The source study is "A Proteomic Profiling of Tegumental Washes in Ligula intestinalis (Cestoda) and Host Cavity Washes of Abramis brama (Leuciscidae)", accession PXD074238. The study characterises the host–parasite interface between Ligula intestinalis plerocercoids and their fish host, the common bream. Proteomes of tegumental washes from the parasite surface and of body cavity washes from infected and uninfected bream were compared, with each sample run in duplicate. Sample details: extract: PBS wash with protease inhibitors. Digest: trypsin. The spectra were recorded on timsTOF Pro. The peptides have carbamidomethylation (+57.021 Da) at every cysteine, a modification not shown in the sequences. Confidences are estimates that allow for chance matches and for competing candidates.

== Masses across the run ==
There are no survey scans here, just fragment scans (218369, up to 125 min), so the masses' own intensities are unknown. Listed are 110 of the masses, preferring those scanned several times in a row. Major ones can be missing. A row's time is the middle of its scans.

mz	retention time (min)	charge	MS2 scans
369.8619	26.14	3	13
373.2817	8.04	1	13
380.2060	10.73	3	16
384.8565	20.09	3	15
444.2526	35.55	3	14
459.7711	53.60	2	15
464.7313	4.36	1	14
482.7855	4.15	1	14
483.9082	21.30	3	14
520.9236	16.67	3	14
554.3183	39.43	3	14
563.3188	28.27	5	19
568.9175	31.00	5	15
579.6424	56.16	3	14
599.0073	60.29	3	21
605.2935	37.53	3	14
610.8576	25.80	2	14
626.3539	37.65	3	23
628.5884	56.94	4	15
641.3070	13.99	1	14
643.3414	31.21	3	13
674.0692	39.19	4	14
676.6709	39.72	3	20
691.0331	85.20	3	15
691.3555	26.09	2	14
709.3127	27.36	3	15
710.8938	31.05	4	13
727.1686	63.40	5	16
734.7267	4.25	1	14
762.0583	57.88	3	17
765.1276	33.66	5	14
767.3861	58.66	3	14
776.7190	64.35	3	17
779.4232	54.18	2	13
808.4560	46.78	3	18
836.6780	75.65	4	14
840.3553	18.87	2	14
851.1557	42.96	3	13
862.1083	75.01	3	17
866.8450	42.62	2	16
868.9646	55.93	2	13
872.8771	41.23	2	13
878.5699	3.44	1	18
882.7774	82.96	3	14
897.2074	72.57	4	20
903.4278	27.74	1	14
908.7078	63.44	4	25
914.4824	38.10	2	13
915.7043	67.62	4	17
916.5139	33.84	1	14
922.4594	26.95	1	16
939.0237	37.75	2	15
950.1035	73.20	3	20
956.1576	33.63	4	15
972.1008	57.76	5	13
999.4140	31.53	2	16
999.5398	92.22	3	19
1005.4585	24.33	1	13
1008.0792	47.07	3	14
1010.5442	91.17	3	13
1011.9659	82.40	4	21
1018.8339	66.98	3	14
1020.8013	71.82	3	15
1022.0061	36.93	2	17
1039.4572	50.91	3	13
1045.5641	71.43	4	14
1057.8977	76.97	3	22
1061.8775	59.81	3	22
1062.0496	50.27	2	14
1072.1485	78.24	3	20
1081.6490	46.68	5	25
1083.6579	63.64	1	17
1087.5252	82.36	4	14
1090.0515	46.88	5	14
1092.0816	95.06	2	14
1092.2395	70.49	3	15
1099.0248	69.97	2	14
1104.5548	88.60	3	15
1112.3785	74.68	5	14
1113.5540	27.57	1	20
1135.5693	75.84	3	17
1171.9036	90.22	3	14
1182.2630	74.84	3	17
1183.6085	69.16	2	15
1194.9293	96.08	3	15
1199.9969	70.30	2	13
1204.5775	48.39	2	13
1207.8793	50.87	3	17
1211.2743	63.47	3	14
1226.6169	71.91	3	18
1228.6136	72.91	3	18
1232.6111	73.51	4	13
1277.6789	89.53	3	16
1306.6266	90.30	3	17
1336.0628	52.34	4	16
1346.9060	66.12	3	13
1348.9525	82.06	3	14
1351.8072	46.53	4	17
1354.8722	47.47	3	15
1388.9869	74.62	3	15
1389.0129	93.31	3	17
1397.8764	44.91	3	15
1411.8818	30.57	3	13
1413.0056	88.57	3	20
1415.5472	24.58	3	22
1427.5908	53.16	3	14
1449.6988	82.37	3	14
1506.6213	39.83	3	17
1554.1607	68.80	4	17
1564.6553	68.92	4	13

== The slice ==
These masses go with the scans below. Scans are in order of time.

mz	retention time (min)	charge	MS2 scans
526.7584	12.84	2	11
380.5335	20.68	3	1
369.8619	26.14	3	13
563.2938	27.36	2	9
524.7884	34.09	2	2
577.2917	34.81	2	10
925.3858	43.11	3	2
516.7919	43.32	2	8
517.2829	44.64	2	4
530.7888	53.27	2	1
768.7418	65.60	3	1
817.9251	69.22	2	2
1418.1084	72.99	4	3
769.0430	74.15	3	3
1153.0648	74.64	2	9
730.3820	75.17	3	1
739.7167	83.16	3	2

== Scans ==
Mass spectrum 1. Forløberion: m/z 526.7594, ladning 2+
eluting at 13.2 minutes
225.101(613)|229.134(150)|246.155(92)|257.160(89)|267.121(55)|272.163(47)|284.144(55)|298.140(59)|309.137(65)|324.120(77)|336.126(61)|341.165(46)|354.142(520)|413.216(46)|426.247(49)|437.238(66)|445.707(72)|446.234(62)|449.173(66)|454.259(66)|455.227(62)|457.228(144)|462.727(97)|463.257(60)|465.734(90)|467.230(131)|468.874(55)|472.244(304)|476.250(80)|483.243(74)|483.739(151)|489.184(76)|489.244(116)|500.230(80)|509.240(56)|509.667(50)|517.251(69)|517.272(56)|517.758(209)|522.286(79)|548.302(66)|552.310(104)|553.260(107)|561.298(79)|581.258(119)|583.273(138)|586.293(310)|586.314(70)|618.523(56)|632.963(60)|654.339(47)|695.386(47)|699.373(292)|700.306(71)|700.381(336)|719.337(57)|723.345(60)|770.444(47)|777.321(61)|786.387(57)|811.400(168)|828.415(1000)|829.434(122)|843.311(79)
Fragment assignments: 225.101 is b2; 246.155 is y2; 298.140 is int PEA; 336.126 is b3-H2O; 354.142 is b3; 455.227 is y4-NH3; 467.230 is b4; 472.244 is y4; 483.243 is y8++; 517.758 is p-H2O++; 581.258 is b5; 586.293 is y5; 699.373 is y6; 811.400 is y7-NH3; 828.415 is y7
Peptide call: SHELNPEAR
Match confidence: 0.99

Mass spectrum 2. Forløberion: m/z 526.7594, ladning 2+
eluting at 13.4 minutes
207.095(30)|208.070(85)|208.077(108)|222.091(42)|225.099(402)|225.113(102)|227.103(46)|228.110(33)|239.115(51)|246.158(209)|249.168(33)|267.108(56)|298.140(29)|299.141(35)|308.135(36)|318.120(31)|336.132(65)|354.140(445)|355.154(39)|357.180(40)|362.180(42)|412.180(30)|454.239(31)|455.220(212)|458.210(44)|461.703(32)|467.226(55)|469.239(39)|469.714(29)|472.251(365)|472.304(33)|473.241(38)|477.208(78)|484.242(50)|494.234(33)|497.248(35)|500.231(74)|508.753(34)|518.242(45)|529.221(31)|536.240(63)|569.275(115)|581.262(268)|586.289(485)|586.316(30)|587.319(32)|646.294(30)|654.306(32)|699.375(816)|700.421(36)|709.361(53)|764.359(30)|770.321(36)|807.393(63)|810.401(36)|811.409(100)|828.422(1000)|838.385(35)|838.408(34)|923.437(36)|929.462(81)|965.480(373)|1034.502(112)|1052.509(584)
Same precursor as scan 1 and at about the same time. Recurring here: that scan's b3, b4, b5, y2, y4, y5, y6 and y7.
Fragment assignments: 225.099 is b2; 225.113 is b4-H2O++; 227.103 is int PE; 239.115 is int HE-CO; 246.158 is y2; 267.108 is int HE; 298.140 is int PEA; 336.132 is b3-H2O; 354.140 is b3; 412.180 is int NPEA; 454.239 is y4-H2O; 455.220 is y4-NH3; 467.226 is b4; 472.251 is y4; 494.234 is int HELN; 518.242 is p-NH3++; 569.275 is y5-NH3; 581.262 is b5; 586.289 is y5; 699.375 is y6; 810.401 is y7-H2O; 811.409 is y7-NH3; 828.422 is y7; 965.480 is y8; 1052.509 is p
Peptide call: SHELNPEAR
Match confidence: 0.99

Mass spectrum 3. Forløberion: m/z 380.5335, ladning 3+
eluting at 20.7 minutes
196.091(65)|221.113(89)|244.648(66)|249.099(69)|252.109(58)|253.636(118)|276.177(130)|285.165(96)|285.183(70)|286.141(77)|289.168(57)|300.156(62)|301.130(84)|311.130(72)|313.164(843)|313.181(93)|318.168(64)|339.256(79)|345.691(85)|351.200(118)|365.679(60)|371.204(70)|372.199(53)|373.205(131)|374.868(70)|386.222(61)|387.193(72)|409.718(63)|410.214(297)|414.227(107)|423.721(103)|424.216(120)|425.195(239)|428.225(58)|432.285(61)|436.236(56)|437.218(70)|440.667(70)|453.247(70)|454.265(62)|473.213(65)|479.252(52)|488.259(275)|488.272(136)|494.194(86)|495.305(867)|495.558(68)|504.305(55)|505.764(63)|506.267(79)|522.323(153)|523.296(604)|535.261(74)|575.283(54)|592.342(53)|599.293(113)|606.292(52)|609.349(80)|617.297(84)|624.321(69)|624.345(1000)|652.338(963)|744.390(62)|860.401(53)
Fragment assignments: 253.636 is b5-NH3++; 285.165 is a3; 300.156 is y5-H2O++; 313.164 is b3; 351.200 is y3; 410.214 is b4; 414.227 is y7++; 423.721 is b8++; 488.259 is y4; 495.305 is a5; 506.267 is b5-NH3; 523.296 is b5; 599.293 is y5-H2O; 617.297 is y5; 624.345 is a6; 652.338 is b6
Peptide call: [+27.9949]-GARPIEHGFK
Match confidence: 0.75

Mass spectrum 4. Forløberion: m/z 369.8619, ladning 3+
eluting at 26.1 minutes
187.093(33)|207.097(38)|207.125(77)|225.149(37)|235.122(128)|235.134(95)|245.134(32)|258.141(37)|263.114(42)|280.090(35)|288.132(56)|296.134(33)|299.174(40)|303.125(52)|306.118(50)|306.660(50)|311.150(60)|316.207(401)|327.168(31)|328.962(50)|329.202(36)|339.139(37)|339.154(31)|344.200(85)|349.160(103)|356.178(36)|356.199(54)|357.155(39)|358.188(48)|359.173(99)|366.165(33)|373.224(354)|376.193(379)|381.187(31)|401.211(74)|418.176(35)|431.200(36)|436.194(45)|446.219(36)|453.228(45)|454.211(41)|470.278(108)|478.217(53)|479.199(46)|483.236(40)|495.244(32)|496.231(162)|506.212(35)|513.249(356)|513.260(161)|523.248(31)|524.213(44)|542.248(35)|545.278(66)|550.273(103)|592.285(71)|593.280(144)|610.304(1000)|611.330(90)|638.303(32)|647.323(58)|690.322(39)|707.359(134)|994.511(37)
Fragment assignments: 288.132 is b3; 339.139 is int HNS; 349.160 is int PHN; 358.188 is y3-H2O; 359.173 is y3-NH3; 373.224 is a4; 376.193 is y3; 401.211 is b4; 436.194 is int PHNS; 495.244 is y4-H2O; 496.231 is y4-NH3; 513.249 is y4; 592.285 is y5-H2O; 593.280 is y5-NH3; 610.304 is y5; 690.322 is y6-NH3; 707.359 is y6
Peptide call: GFT[-18.0106]LPPHNSR
Match confidence: 0.85

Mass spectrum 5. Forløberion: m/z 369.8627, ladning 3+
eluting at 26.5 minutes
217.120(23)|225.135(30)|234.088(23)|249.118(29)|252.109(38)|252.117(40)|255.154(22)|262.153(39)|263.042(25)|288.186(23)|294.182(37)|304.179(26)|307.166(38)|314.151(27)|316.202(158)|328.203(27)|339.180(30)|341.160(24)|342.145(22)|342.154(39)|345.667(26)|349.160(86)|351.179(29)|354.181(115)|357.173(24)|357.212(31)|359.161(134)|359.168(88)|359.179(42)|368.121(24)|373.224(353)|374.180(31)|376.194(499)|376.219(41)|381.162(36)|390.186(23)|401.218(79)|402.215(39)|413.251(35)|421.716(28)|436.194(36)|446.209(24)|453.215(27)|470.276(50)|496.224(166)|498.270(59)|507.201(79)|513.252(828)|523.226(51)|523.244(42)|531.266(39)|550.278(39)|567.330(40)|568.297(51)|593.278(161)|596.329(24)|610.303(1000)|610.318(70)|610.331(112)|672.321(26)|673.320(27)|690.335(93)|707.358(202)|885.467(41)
The same precursor as scan 4 and at about the same time. Recurring here: that scan's b4, y3, y4, y5 and y6.
Fragment assignments: 252.109 is int HN; 262.153 is y2; 294.182 is int T[-18.0106]LP; 345.667 is y6-NH3++; 349.160 is int PHN; 354.181 is y6++; 359.168 is y3-NH3; 373.224 is a4; 376.194 is y3; 401.218 is b4; 402.215 is y7-NH3++; 436.194 is int PHNS; 470.276 is a5; 496.224 is y4-NH3; 498.270 is b5; 513.252 is y4; 593.278 is y5-NH3; 610.303 is y5; 690.335 is y6-NH3; 707.358 is y6; 885.467 is y8-H2O
Peptide call: GFT[-18.0106]LPPHNSR
Match confidence: 0.85

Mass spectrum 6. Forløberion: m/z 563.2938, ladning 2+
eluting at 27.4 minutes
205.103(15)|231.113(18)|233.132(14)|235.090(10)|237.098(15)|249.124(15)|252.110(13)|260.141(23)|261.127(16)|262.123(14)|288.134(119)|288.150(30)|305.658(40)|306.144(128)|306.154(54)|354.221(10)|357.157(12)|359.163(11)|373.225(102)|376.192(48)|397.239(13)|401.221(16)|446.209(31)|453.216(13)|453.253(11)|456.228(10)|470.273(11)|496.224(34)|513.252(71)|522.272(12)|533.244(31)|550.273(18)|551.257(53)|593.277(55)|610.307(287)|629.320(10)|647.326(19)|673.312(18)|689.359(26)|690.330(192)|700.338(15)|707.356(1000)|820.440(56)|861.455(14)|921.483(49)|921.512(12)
Compared with scan 5, this peptide measures about 18.01 Da heavier. The peaks in common include scan 5's y3, y4, y5 and y6.
Fragment assignments: 231.113 is int FT-H2O; 249.124 is int FT; 252.110 is int HN; 288.134 is b3-H2O; 305.658 is y5++; 306.144 is b3; 359.163 is y3-NH3; 376.192 is y3; 401.221 is b4-H2O; 496.224 is y4-NH3; 513.252 is y4; 533.244 is int PPHNS; 593.277 is y5-NH3; 610.307 is y5; 690.330 is y6-NH3; 707.356 is y6; 820.440 is y7; 921.483 is y8
Peptide call: GFTLPPHNSR
Match confidence: 0.99

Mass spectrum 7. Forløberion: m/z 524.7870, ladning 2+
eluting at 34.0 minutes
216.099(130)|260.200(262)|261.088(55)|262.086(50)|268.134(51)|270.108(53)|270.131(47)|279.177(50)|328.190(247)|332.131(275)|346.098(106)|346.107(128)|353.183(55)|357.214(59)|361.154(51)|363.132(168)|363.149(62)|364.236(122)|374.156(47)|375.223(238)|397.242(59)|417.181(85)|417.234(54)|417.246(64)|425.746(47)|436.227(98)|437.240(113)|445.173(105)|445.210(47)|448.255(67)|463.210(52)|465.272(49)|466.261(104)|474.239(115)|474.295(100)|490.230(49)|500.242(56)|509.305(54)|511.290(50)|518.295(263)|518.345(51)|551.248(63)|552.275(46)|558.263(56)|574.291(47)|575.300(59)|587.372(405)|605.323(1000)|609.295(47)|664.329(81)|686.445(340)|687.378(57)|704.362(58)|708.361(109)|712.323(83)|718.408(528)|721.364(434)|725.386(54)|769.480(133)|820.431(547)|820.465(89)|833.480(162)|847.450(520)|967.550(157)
Fragment assignments: 216.099 is b2; 260.200 is y2; 346.107 is b3-NH3; 357.214 is y3-H2O; 361.154 is int NM[+15.9949]V; 363.132 is b3; 375.223 is y3; 417.246 is y7++; 445.173 is b4-NH3; 474.239 is int NM[+15.9949]VI; 474.295 is y4; 511.290 is b5-CH4SO; 558.263 is b5-NH3; 587.372 is y5; 686.445 is y6; 725.386 is b7-CH4SO; 769.480 is y7-CH4SO; 833.480 is y7
Peptide call: TNM[+15.9949]VIVDIK
Match confidence: 0.90
Competing matches: TNM[+15.9949]VLVDIK (prob. 0.10)
The sequence fits with Ile and with Leu.

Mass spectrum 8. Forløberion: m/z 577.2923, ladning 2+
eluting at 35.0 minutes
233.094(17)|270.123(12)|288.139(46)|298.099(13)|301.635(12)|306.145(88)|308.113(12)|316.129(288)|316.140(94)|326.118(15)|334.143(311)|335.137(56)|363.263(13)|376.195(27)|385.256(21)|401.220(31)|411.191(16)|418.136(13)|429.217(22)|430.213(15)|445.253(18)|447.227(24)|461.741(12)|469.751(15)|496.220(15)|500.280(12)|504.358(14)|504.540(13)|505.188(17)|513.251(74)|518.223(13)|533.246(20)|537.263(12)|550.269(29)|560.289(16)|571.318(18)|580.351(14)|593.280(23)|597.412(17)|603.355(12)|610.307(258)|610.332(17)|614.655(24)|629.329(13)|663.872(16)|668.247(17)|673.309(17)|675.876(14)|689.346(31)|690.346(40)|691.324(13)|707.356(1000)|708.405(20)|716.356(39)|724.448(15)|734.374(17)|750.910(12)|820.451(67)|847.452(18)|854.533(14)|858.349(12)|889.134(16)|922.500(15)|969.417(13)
Against scan 6, this peptide measures about 28.00 Da heavier. The peaks in common include scan 6's y3, y4, y5, y6 and y7. Shifted by that mass: that scan's b3 to 334.143.
Fragment assignments: 233.094 is b2; 306.145 is a3; 316.129 is b3-H2O; 334.143 is b3; 376.195 is y3; 429.217 is b4-H2O; 447.227 is b4; 496.220 is y4-NH3; 513.251 is y4; 533.246 is int PPHNS; 593.280 is y5-NH3; 610.307 is y5; 689.346 is y6-H2O; 690.346 is y6-NH3; 707.356 is y6; 820.451 is y7
Peptide call: [+27.9949]-GFTLPPHNSR
Match confidence: 0.80

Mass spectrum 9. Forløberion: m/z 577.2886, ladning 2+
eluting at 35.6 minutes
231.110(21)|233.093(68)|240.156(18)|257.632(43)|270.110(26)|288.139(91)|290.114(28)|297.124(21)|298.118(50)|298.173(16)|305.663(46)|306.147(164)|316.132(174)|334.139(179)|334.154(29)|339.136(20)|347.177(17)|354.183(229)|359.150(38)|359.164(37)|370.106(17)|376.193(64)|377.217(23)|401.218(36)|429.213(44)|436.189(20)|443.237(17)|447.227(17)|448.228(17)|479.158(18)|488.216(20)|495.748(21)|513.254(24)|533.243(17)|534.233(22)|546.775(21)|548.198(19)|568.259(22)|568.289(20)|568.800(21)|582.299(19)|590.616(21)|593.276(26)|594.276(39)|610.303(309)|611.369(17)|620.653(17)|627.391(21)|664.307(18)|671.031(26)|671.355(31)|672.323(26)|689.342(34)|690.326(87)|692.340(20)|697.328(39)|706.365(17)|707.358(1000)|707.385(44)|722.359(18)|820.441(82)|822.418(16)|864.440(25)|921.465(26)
Relative to scan 6, the neutral mass is about 27.99 Da heavier. Recurring here: that scan's y3, y4, y5, y6 and y7. Moved by the same mass: that scan's b3 to 334.139.
Fragment assignments: 233.093 is b2; 306.147 is a3; 316.132 is b3-H2O; 334.139 is b3; 354.183 is y6++; 359.164 is y3-NH3; 376.193 is y3; 429.213 is b4-H2O; 447.227 is b4; 513.254 is y4; 533.243 is int PPHNS; 568.289 is p-H2O++; 593.276 is y5-NH3; 610.303 is y5; 689.342 is y6-H2O; 690.326 is y6-NH3; 707.358 is y6; 820.441 is y7
Peptide call: [+27.9949]-GFTLPPHNSR
Match confidence: 0.85

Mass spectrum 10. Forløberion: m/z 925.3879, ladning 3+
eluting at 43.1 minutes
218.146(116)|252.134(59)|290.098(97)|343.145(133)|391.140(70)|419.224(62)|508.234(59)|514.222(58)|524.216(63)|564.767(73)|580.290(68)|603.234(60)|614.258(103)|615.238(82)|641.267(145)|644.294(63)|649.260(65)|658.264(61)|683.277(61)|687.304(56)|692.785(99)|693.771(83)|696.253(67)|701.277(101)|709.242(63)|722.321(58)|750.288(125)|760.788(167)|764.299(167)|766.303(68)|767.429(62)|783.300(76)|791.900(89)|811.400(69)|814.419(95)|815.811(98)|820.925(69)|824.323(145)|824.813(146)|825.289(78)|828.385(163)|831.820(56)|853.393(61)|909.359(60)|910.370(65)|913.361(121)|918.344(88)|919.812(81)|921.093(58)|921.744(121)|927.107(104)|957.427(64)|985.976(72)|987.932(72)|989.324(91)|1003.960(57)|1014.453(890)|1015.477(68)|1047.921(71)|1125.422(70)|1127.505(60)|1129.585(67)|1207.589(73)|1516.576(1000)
Fragment assignments: 218.146 is y2; 290.098 is int SSD; 343.145 is b3-H2O; 524.216 is b4; 614.258 is b10++; 649.260 is b11-NH3++; 687.304 is y12++; 701.277 is b12++; 722.321 is y13-NH3++; 750.288 is b13-NH3++; 815.811 is b14-NH3++; 824.323 is b14++; 828.385 is y7; 909.359 is b16++; 957.427 is y8; 1014.453 is y9; 1516.576 is b13
Peptide call: VTCYDKDEDTSSDMIGEFTCTTAK
Match confidence: 0.90

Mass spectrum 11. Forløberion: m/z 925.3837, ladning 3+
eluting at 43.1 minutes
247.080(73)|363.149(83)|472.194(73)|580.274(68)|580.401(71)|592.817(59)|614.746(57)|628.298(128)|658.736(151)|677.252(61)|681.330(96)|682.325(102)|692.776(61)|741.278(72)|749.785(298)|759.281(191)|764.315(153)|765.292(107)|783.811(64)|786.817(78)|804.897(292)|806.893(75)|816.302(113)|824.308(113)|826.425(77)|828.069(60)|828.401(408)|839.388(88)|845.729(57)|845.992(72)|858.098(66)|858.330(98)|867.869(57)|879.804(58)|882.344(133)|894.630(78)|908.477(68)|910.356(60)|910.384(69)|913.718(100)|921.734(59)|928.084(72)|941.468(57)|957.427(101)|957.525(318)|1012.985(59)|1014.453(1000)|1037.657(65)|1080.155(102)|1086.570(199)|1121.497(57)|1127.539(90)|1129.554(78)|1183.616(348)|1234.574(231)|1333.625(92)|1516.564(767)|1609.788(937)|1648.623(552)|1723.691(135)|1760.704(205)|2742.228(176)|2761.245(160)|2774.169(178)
Same precursor as scan 10 and at about the same time. The peaks in common include that scan's b13, b14++, y7, y8 and y9.
Fragment assignments: 580.274 is y5; 681.330 is y6; 692.776 is b12-NH3++; 749.785 is b13-H2O++; 824.308 is b14++; 828.401 is y7; 957.427 is y8; 1014.453 is y9; 1127.539 is y10; 1516.564 is b13; 1760.704 is b15
Peptide call: VTCYDKDEDTSSDMIGEFTCTTAK
Match confidence: 0.90

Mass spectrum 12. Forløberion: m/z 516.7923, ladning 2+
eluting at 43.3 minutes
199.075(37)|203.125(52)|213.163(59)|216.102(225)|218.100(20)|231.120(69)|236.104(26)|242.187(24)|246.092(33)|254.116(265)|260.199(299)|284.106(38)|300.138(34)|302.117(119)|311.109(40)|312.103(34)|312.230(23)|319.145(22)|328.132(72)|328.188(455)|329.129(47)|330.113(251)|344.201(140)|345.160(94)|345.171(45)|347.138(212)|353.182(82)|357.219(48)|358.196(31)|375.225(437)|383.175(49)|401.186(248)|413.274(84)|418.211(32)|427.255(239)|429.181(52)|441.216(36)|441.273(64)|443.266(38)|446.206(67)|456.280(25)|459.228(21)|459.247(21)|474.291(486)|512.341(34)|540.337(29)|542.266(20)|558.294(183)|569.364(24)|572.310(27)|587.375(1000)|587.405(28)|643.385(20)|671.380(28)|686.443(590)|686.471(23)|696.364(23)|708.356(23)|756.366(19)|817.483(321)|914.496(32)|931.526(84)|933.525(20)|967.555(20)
Compared with scan 7, this peptide measures about 15.99 Da lighter. Recurring here: scan 7's y2, y3, y4, y5 and y6. Moved by the same mass: that scan's b3 to 347.138, y7 to 817.483.
Fragment assignments: 242.187 is y2-H2O; 246.092 is int NM; 260.199 is y2; 312.230 is int VIV; 319.145 is a3; 328.188 is int IVD; 329.129 is b3-H2O; 330.113 is b3-NH3; 344.201 is int MVI; 345.160 is int NMV; 347.138 is b3; 358.196 is y3-NH3; 375.225 is y3; 418.211 is a4; 427.255 is int VIVD; 429.181 is b4-NH3; 441.273 is int IVDI; 443.266 is int MVIV; 446.206 is b4; 456.280 is y4-H2O; 474.291 is y4; 542.266 is b5-NH3; 569.364 is y5-H2O; 587.375 is y5; 686.443 is y6; 817.483 is y7; 914.496 is y8-NH3; 931.526 is y8
Peptide call: TNMVIVDIK
Match confidence: 0.90
Competing matches: TNMVLVDIK (prob. 0.10)
The sequence fits with Ile and with Leu.

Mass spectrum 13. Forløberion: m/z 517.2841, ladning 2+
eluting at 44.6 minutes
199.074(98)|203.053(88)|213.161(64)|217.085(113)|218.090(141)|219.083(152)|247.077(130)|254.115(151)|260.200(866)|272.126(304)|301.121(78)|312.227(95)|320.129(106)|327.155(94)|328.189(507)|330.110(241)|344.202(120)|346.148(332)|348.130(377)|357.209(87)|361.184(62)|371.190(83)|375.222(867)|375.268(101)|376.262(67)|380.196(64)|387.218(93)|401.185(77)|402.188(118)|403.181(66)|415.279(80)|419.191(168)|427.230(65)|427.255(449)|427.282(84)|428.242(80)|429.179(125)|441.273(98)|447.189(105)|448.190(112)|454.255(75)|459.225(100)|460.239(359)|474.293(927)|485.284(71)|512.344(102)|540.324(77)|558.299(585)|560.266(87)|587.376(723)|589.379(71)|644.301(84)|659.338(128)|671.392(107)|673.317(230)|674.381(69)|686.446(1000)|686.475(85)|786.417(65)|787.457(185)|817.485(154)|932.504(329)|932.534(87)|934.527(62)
Relative to scan 12, this peptide measures about 0.98 Da heavier. Recurring here: that scan's y2, y3, y4, y5, y6 and y7. Moved by the same mass: scan 12's b4 to 447.189, y8 to 932.504.
Fragment assignments: 199.074 is b2-H2O; 213.161 is int VI; 217.085 is b2; 247.077 is int N[+0.9840]M; 260.200 is y2; 312.227 is int VIV; 320.129 is a3; 328.189 is int IVD; 330.110 is b3-H2O; 344.202 is int MVI; 357.209 is y3-H2O; 375.222 is y3; 427.255 is int VIVD; 429.179 is b4-H2O; 441.273 is int IVDI; 447.189 is b4; 459.225 is int N[+0.9840]MVI; 474.293 is y4; 560.266 is b5; 587.376 is y5; 659.338 is b6; 686.446 is y6; 817.485 is y7; 932.504 is y8
Peptide call: TN[+0.9840]MVIVDIK
Match confidence: 0.99

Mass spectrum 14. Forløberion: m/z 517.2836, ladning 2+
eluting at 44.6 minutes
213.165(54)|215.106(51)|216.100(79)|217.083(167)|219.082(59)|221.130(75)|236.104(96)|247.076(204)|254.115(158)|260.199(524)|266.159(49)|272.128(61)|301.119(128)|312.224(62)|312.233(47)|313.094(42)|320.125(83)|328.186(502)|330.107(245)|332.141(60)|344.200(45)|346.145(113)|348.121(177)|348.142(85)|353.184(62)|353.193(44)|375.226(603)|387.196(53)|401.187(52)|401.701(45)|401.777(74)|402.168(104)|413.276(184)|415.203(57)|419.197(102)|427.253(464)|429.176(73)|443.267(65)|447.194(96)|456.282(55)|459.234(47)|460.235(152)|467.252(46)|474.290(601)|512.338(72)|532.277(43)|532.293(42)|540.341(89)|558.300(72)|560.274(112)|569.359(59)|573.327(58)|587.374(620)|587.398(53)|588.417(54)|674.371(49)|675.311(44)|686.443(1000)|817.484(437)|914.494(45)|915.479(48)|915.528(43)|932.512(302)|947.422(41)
Same precursor as scan 13 and at about the same time. Recurring here: that scan's b5, y2, y3, y4, y5, y6, y7 and y8.
Fragment assignments: 217.083 is b2; 247.076 is int N[+0.9840]M; 260.199 is y2; 320.125 is a3; 328.186 is int IVD; 330.107 is b3-H2O; 344.200 is int MVI; 346.145 is int N[+0.9840]MV; 348.121 is b3; 375.226 is y3; 419.197 is a4; 427.253 is int VIVD; 429.176 is b4-H2O; 443.267 is int MVIV; 447.194 is b4; 456.282 is y4-H2O; 474.290 is y4; 532.277 is a5; 560.274 is b5; 569.359 is y5-H2O; 587.374 is y5; 686.443 is y6; 817.484 is y7; 914.494 is y8-H2O; 915.479 is y8-NH3; 932.512 is y8
Peptide call: TN[+0.9840]MVIVDIK
Match confidence: 0.99

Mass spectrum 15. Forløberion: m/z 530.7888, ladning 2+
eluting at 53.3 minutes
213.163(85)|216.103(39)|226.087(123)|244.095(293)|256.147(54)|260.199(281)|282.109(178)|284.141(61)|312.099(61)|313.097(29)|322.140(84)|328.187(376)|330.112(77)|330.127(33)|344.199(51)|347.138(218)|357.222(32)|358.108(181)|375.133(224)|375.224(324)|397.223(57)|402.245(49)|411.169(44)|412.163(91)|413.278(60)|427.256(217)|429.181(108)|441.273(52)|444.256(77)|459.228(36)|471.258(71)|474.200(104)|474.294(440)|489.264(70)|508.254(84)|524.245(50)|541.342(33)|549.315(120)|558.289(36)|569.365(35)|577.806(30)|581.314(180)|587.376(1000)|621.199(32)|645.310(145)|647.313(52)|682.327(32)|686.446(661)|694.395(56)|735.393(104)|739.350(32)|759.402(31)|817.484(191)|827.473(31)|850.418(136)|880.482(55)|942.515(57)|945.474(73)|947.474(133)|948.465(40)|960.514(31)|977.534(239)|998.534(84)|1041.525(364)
Compared with scan 12, this peptide measures about 27.99 Da heavier. Shared peaks include scan 12's y2, y3, y4, y5, y6 and y7. Shifted by that mass: scan 12's b3 to 375.133, b4 to 474.200.
Fragment assignments: 244.095 is b2; 260.199 is y2; 328.187 is int IVD; 344.199 is int MVI; 347.138 is a3; 358.108 is b3-NH3; 375.133 is b3; 375.224 is y3; 427.256 is int VIVD; 441.273 is int IVDI; 474.200 is b4; 474.294 is y4; 569.365 is y5-H2O; 587.376 is y5; 686.446 is y6; 817.484 is y7
Peptide call: [+27.9949]-TNMVIVDIK
Match confidence: 0.85

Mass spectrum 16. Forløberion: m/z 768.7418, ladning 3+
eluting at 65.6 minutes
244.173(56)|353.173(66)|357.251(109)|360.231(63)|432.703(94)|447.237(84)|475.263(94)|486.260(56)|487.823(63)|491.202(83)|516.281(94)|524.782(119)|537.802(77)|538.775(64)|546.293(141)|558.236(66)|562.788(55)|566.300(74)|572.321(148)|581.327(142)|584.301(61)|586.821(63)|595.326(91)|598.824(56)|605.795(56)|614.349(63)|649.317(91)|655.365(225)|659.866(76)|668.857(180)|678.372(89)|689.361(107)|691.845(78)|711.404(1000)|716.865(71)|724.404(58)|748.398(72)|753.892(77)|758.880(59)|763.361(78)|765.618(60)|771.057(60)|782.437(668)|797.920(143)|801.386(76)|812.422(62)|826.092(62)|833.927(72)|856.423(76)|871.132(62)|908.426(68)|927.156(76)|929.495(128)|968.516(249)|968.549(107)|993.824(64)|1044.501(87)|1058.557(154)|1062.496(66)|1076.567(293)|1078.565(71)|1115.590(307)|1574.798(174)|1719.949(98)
Fragment assignments: 357.251 is y3; 447.237 is int IFW; 538.775 is b9++; 584.301 is b5-H2O; 586.821 is b10-NH3++; 595.326 is b10++; 614.349 is y6; 659.866 is b11-H2O++; 668.857 is b11++; 711.404 is y7; 782.437 is y8; 812.422 is b7-H2O; 929.495 is b8; 968.516 is y9; 1058.557 is b9-H2O; 1076.567 is b9; 1115.590 is y10
Peptide call: ESKKEDLVFIFWAPEGAPLK
Match confidence: 0.90

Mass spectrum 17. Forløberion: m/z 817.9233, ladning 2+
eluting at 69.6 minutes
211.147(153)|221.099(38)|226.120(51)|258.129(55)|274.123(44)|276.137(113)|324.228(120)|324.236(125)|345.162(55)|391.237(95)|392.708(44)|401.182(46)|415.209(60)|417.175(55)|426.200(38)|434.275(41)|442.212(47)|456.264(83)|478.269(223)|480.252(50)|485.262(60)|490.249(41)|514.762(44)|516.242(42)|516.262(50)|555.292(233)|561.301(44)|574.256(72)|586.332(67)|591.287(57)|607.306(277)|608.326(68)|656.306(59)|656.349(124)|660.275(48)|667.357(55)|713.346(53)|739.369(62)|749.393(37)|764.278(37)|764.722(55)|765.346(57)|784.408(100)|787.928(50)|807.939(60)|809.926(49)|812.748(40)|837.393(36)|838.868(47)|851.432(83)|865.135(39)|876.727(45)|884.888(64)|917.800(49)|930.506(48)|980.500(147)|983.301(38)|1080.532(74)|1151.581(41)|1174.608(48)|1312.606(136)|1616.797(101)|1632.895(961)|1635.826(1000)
Fragment assignments: 211.147 is b2; 324.228 is b3; 391.237 is y3; 478.269 is y4; 490.249 is y8++; 555.292 is b5; 607.306 is y5; 656.306 is y11++; 656.349 is b6; 784.408 is b7; 851.432 is y7; 1080.532 is y9; 1151.581 is y10
Peptide call: PIICATQMLESMIK
Match confidence: 0.99

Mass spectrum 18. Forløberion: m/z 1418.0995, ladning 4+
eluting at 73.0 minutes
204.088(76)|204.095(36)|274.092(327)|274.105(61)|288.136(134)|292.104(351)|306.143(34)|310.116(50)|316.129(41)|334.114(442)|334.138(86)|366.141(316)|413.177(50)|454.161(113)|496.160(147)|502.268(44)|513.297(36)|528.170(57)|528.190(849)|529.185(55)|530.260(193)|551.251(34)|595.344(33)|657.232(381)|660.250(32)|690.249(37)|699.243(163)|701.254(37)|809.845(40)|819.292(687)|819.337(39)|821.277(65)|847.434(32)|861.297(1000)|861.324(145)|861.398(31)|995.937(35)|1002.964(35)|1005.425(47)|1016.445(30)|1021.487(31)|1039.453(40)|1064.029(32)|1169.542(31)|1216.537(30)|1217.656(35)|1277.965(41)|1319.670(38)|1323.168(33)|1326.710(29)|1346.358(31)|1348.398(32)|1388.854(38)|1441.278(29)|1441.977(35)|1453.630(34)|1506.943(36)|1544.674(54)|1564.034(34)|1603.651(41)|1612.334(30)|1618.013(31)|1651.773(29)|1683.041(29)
Fragment assignments: none
Peptide call: unassigned

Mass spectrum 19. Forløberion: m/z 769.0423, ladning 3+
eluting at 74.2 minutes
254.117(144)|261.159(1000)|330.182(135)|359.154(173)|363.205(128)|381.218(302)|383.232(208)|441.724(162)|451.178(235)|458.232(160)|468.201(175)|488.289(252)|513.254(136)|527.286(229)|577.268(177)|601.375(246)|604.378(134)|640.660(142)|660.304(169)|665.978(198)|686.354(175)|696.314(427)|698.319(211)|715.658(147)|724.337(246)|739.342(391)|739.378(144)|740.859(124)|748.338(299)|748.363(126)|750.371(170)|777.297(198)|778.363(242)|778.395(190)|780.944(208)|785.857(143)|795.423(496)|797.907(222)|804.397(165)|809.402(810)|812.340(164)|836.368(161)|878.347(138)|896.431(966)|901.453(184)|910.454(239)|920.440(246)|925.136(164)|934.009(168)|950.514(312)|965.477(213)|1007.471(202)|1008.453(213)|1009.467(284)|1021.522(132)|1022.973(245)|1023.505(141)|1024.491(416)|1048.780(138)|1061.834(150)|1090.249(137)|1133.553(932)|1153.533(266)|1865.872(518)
Fragment assignments: 261.159 is b2; 359.154 is int TEQ; 363.205 is y3-H2O; 381.218 is y3; 451.178 is int SFDT; 488.289 is b5; 577.268 is y10++; 601.375 is b6; 696.314 is y6; 809.402 is y7; 896.431 is y8; 950.514 is b9; 1007.471 is y9-NH3; 1022.973 is y19++; 1024.491 is y9; 1153.533 is y10
Peptide call: LFIGGLSFDTTEQSLEDAFSK
Match confidence: 0.99

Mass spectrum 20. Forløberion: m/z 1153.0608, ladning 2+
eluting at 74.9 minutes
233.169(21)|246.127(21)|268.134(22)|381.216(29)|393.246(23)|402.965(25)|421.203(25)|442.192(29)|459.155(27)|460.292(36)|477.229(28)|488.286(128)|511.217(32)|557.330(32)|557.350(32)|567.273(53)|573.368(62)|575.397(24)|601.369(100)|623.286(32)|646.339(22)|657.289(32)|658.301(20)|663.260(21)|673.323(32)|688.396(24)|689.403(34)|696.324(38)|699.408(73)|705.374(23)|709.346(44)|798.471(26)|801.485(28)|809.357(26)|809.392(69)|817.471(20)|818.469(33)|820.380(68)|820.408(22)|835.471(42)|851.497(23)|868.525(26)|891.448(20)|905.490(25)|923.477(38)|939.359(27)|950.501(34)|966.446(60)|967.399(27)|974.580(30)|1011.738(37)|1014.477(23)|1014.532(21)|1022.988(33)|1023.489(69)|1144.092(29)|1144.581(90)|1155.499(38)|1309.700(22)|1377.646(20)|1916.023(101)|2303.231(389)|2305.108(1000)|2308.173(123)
The same neutral mass as scan 19, in a different charge state. Recurring here: scan 19's b5, b6, b9, y3, y6, y7 and y19++.
Fragment assignments: 233.169 is a2; 381.216 is y3; 460.292 is a5; 488.286 is b5; 567.273 is y5; 601.369 is b6; 688.396 is b7; 696.324 is y6; 809.357 is y14++; 809.392 is y7; 817.471 is b8-H2O; 835.471 is b8; 950.501 is b9; 966.446 is y18++; 1014.477 is y19-NH3++; 1022.988 is y19++; 1023.489 is y19++ isotope; 2305.108 is p
Peptide call: LFIGGLSFDTTEQSLEDAFSK
Match confidence: 0.99

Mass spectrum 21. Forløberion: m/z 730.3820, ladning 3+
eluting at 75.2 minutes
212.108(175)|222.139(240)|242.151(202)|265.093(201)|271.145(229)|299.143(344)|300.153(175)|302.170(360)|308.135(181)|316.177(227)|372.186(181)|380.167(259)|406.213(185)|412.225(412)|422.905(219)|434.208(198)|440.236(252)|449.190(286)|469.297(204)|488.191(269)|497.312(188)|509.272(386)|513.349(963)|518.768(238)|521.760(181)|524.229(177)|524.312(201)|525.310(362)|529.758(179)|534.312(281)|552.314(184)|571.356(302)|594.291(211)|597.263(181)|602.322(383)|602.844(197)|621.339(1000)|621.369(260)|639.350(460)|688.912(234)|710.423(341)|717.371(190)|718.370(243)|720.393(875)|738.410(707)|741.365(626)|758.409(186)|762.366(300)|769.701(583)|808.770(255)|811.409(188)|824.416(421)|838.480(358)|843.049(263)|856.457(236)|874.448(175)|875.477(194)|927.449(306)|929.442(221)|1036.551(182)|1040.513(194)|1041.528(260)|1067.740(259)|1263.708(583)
Fragment assignments: 302.170 is int STL; 308.135 is b3-H2O; 380.167 is int TMF; 509.272 is y4; 518.768 is b10++; 534.312 is b5-H2O; 552.314 is b5; 621.339 is b6-H2O; 639.350 is b6; 710.423 is a7; 717.371 is y12-H2O++; 720.393 is b7-H2O; 738.410 is b7; 741.365 is y6; 927.449 is y7; 1036.551 is b10; 1040.513 is y8
Peptide call: HSTLLSVPNSLLWTMFSQK
Match confidence: 0.90

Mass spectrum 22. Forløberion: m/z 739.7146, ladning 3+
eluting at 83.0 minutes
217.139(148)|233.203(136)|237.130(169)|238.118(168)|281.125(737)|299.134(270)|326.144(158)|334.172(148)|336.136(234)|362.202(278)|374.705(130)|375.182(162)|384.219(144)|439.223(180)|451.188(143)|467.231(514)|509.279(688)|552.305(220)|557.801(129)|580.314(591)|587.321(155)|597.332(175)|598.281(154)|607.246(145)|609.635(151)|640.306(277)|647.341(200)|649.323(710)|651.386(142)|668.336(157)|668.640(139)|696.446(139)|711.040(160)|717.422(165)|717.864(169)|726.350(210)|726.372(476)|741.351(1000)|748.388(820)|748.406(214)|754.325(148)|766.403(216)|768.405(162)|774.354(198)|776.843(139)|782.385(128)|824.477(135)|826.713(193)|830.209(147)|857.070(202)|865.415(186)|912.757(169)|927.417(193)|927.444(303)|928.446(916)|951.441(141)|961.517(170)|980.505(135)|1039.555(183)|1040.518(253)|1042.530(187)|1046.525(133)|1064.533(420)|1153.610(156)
Against scan 21, this peptide measures about 28.00 Da heavier. The peaks in common include scan 21's y4, y6, y7 and y8. Shifted by that mass: that scan's b5 to 580.314, b7 to 766.403, b10 to 1064.533.
Fragment assignments: 281.125 is int PNS-H2O; 299.134 is int PNS; 326.144 is a3; 334.172 is b6++; 336.136 is b3-H2O; 362.202 is y3; 374.705 is b7-H2O++; 467.231 is b4; 509.279 is y4; 580.314 is b5; 640.306 is y5; 649.323 is b6-H2O; 717.864 is y12-NH3++; 726.372 is y12++; 741.351 is y6; 748.406 is b7-H2O; 766.403 is b7; 927.444 is y7; 1040.518 is y8; 1046.525 is b10-H2O; 1064.533 is b10; 1153.610 is y9
Peptide call: [+27.9949]-HSTLLSVPNSLLWTMFSQK
Match confidence: 0.70
Competing matches: HS[+27.9949]TLLSVPNSLLWTMFSQK (prob. 0.05)
Too few site-determining ions to place the modification firmly.

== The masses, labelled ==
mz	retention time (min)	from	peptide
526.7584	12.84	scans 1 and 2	SHELNPEAR
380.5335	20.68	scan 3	[+27.9949]-GARPIEHGFK (uncertain)
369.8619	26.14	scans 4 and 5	GFT[-18.0106]LPPHNSR
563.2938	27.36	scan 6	GFTLPPHNSR
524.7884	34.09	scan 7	TNM[+15.9949]VIVDIK
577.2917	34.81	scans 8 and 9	[+27.9949]-GFTLPPHNSR
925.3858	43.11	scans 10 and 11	VTCYDKDEDTSSDMIGEFTCTTAK
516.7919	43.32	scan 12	TNMVIVDIK
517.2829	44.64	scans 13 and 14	TN[+0.9840]MVIVDIK
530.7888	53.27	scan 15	[+27.9949]-TNMVIVDIK
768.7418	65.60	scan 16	ESKKEDLVFIFWAPEGAPLK
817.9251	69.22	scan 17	PIICATQMLESMIK
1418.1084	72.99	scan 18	no label
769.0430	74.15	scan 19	LFIGGLSFDTTEQSLEDAFSK
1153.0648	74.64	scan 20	LFIGGLSFDTTEQSLEDAFSK
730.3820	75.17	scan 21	HSTLLSVPNSLLWTMFSQK
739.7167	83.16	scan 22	[+27.9949]-HSTLLSVPNSLLWTMFSQK (uncertain)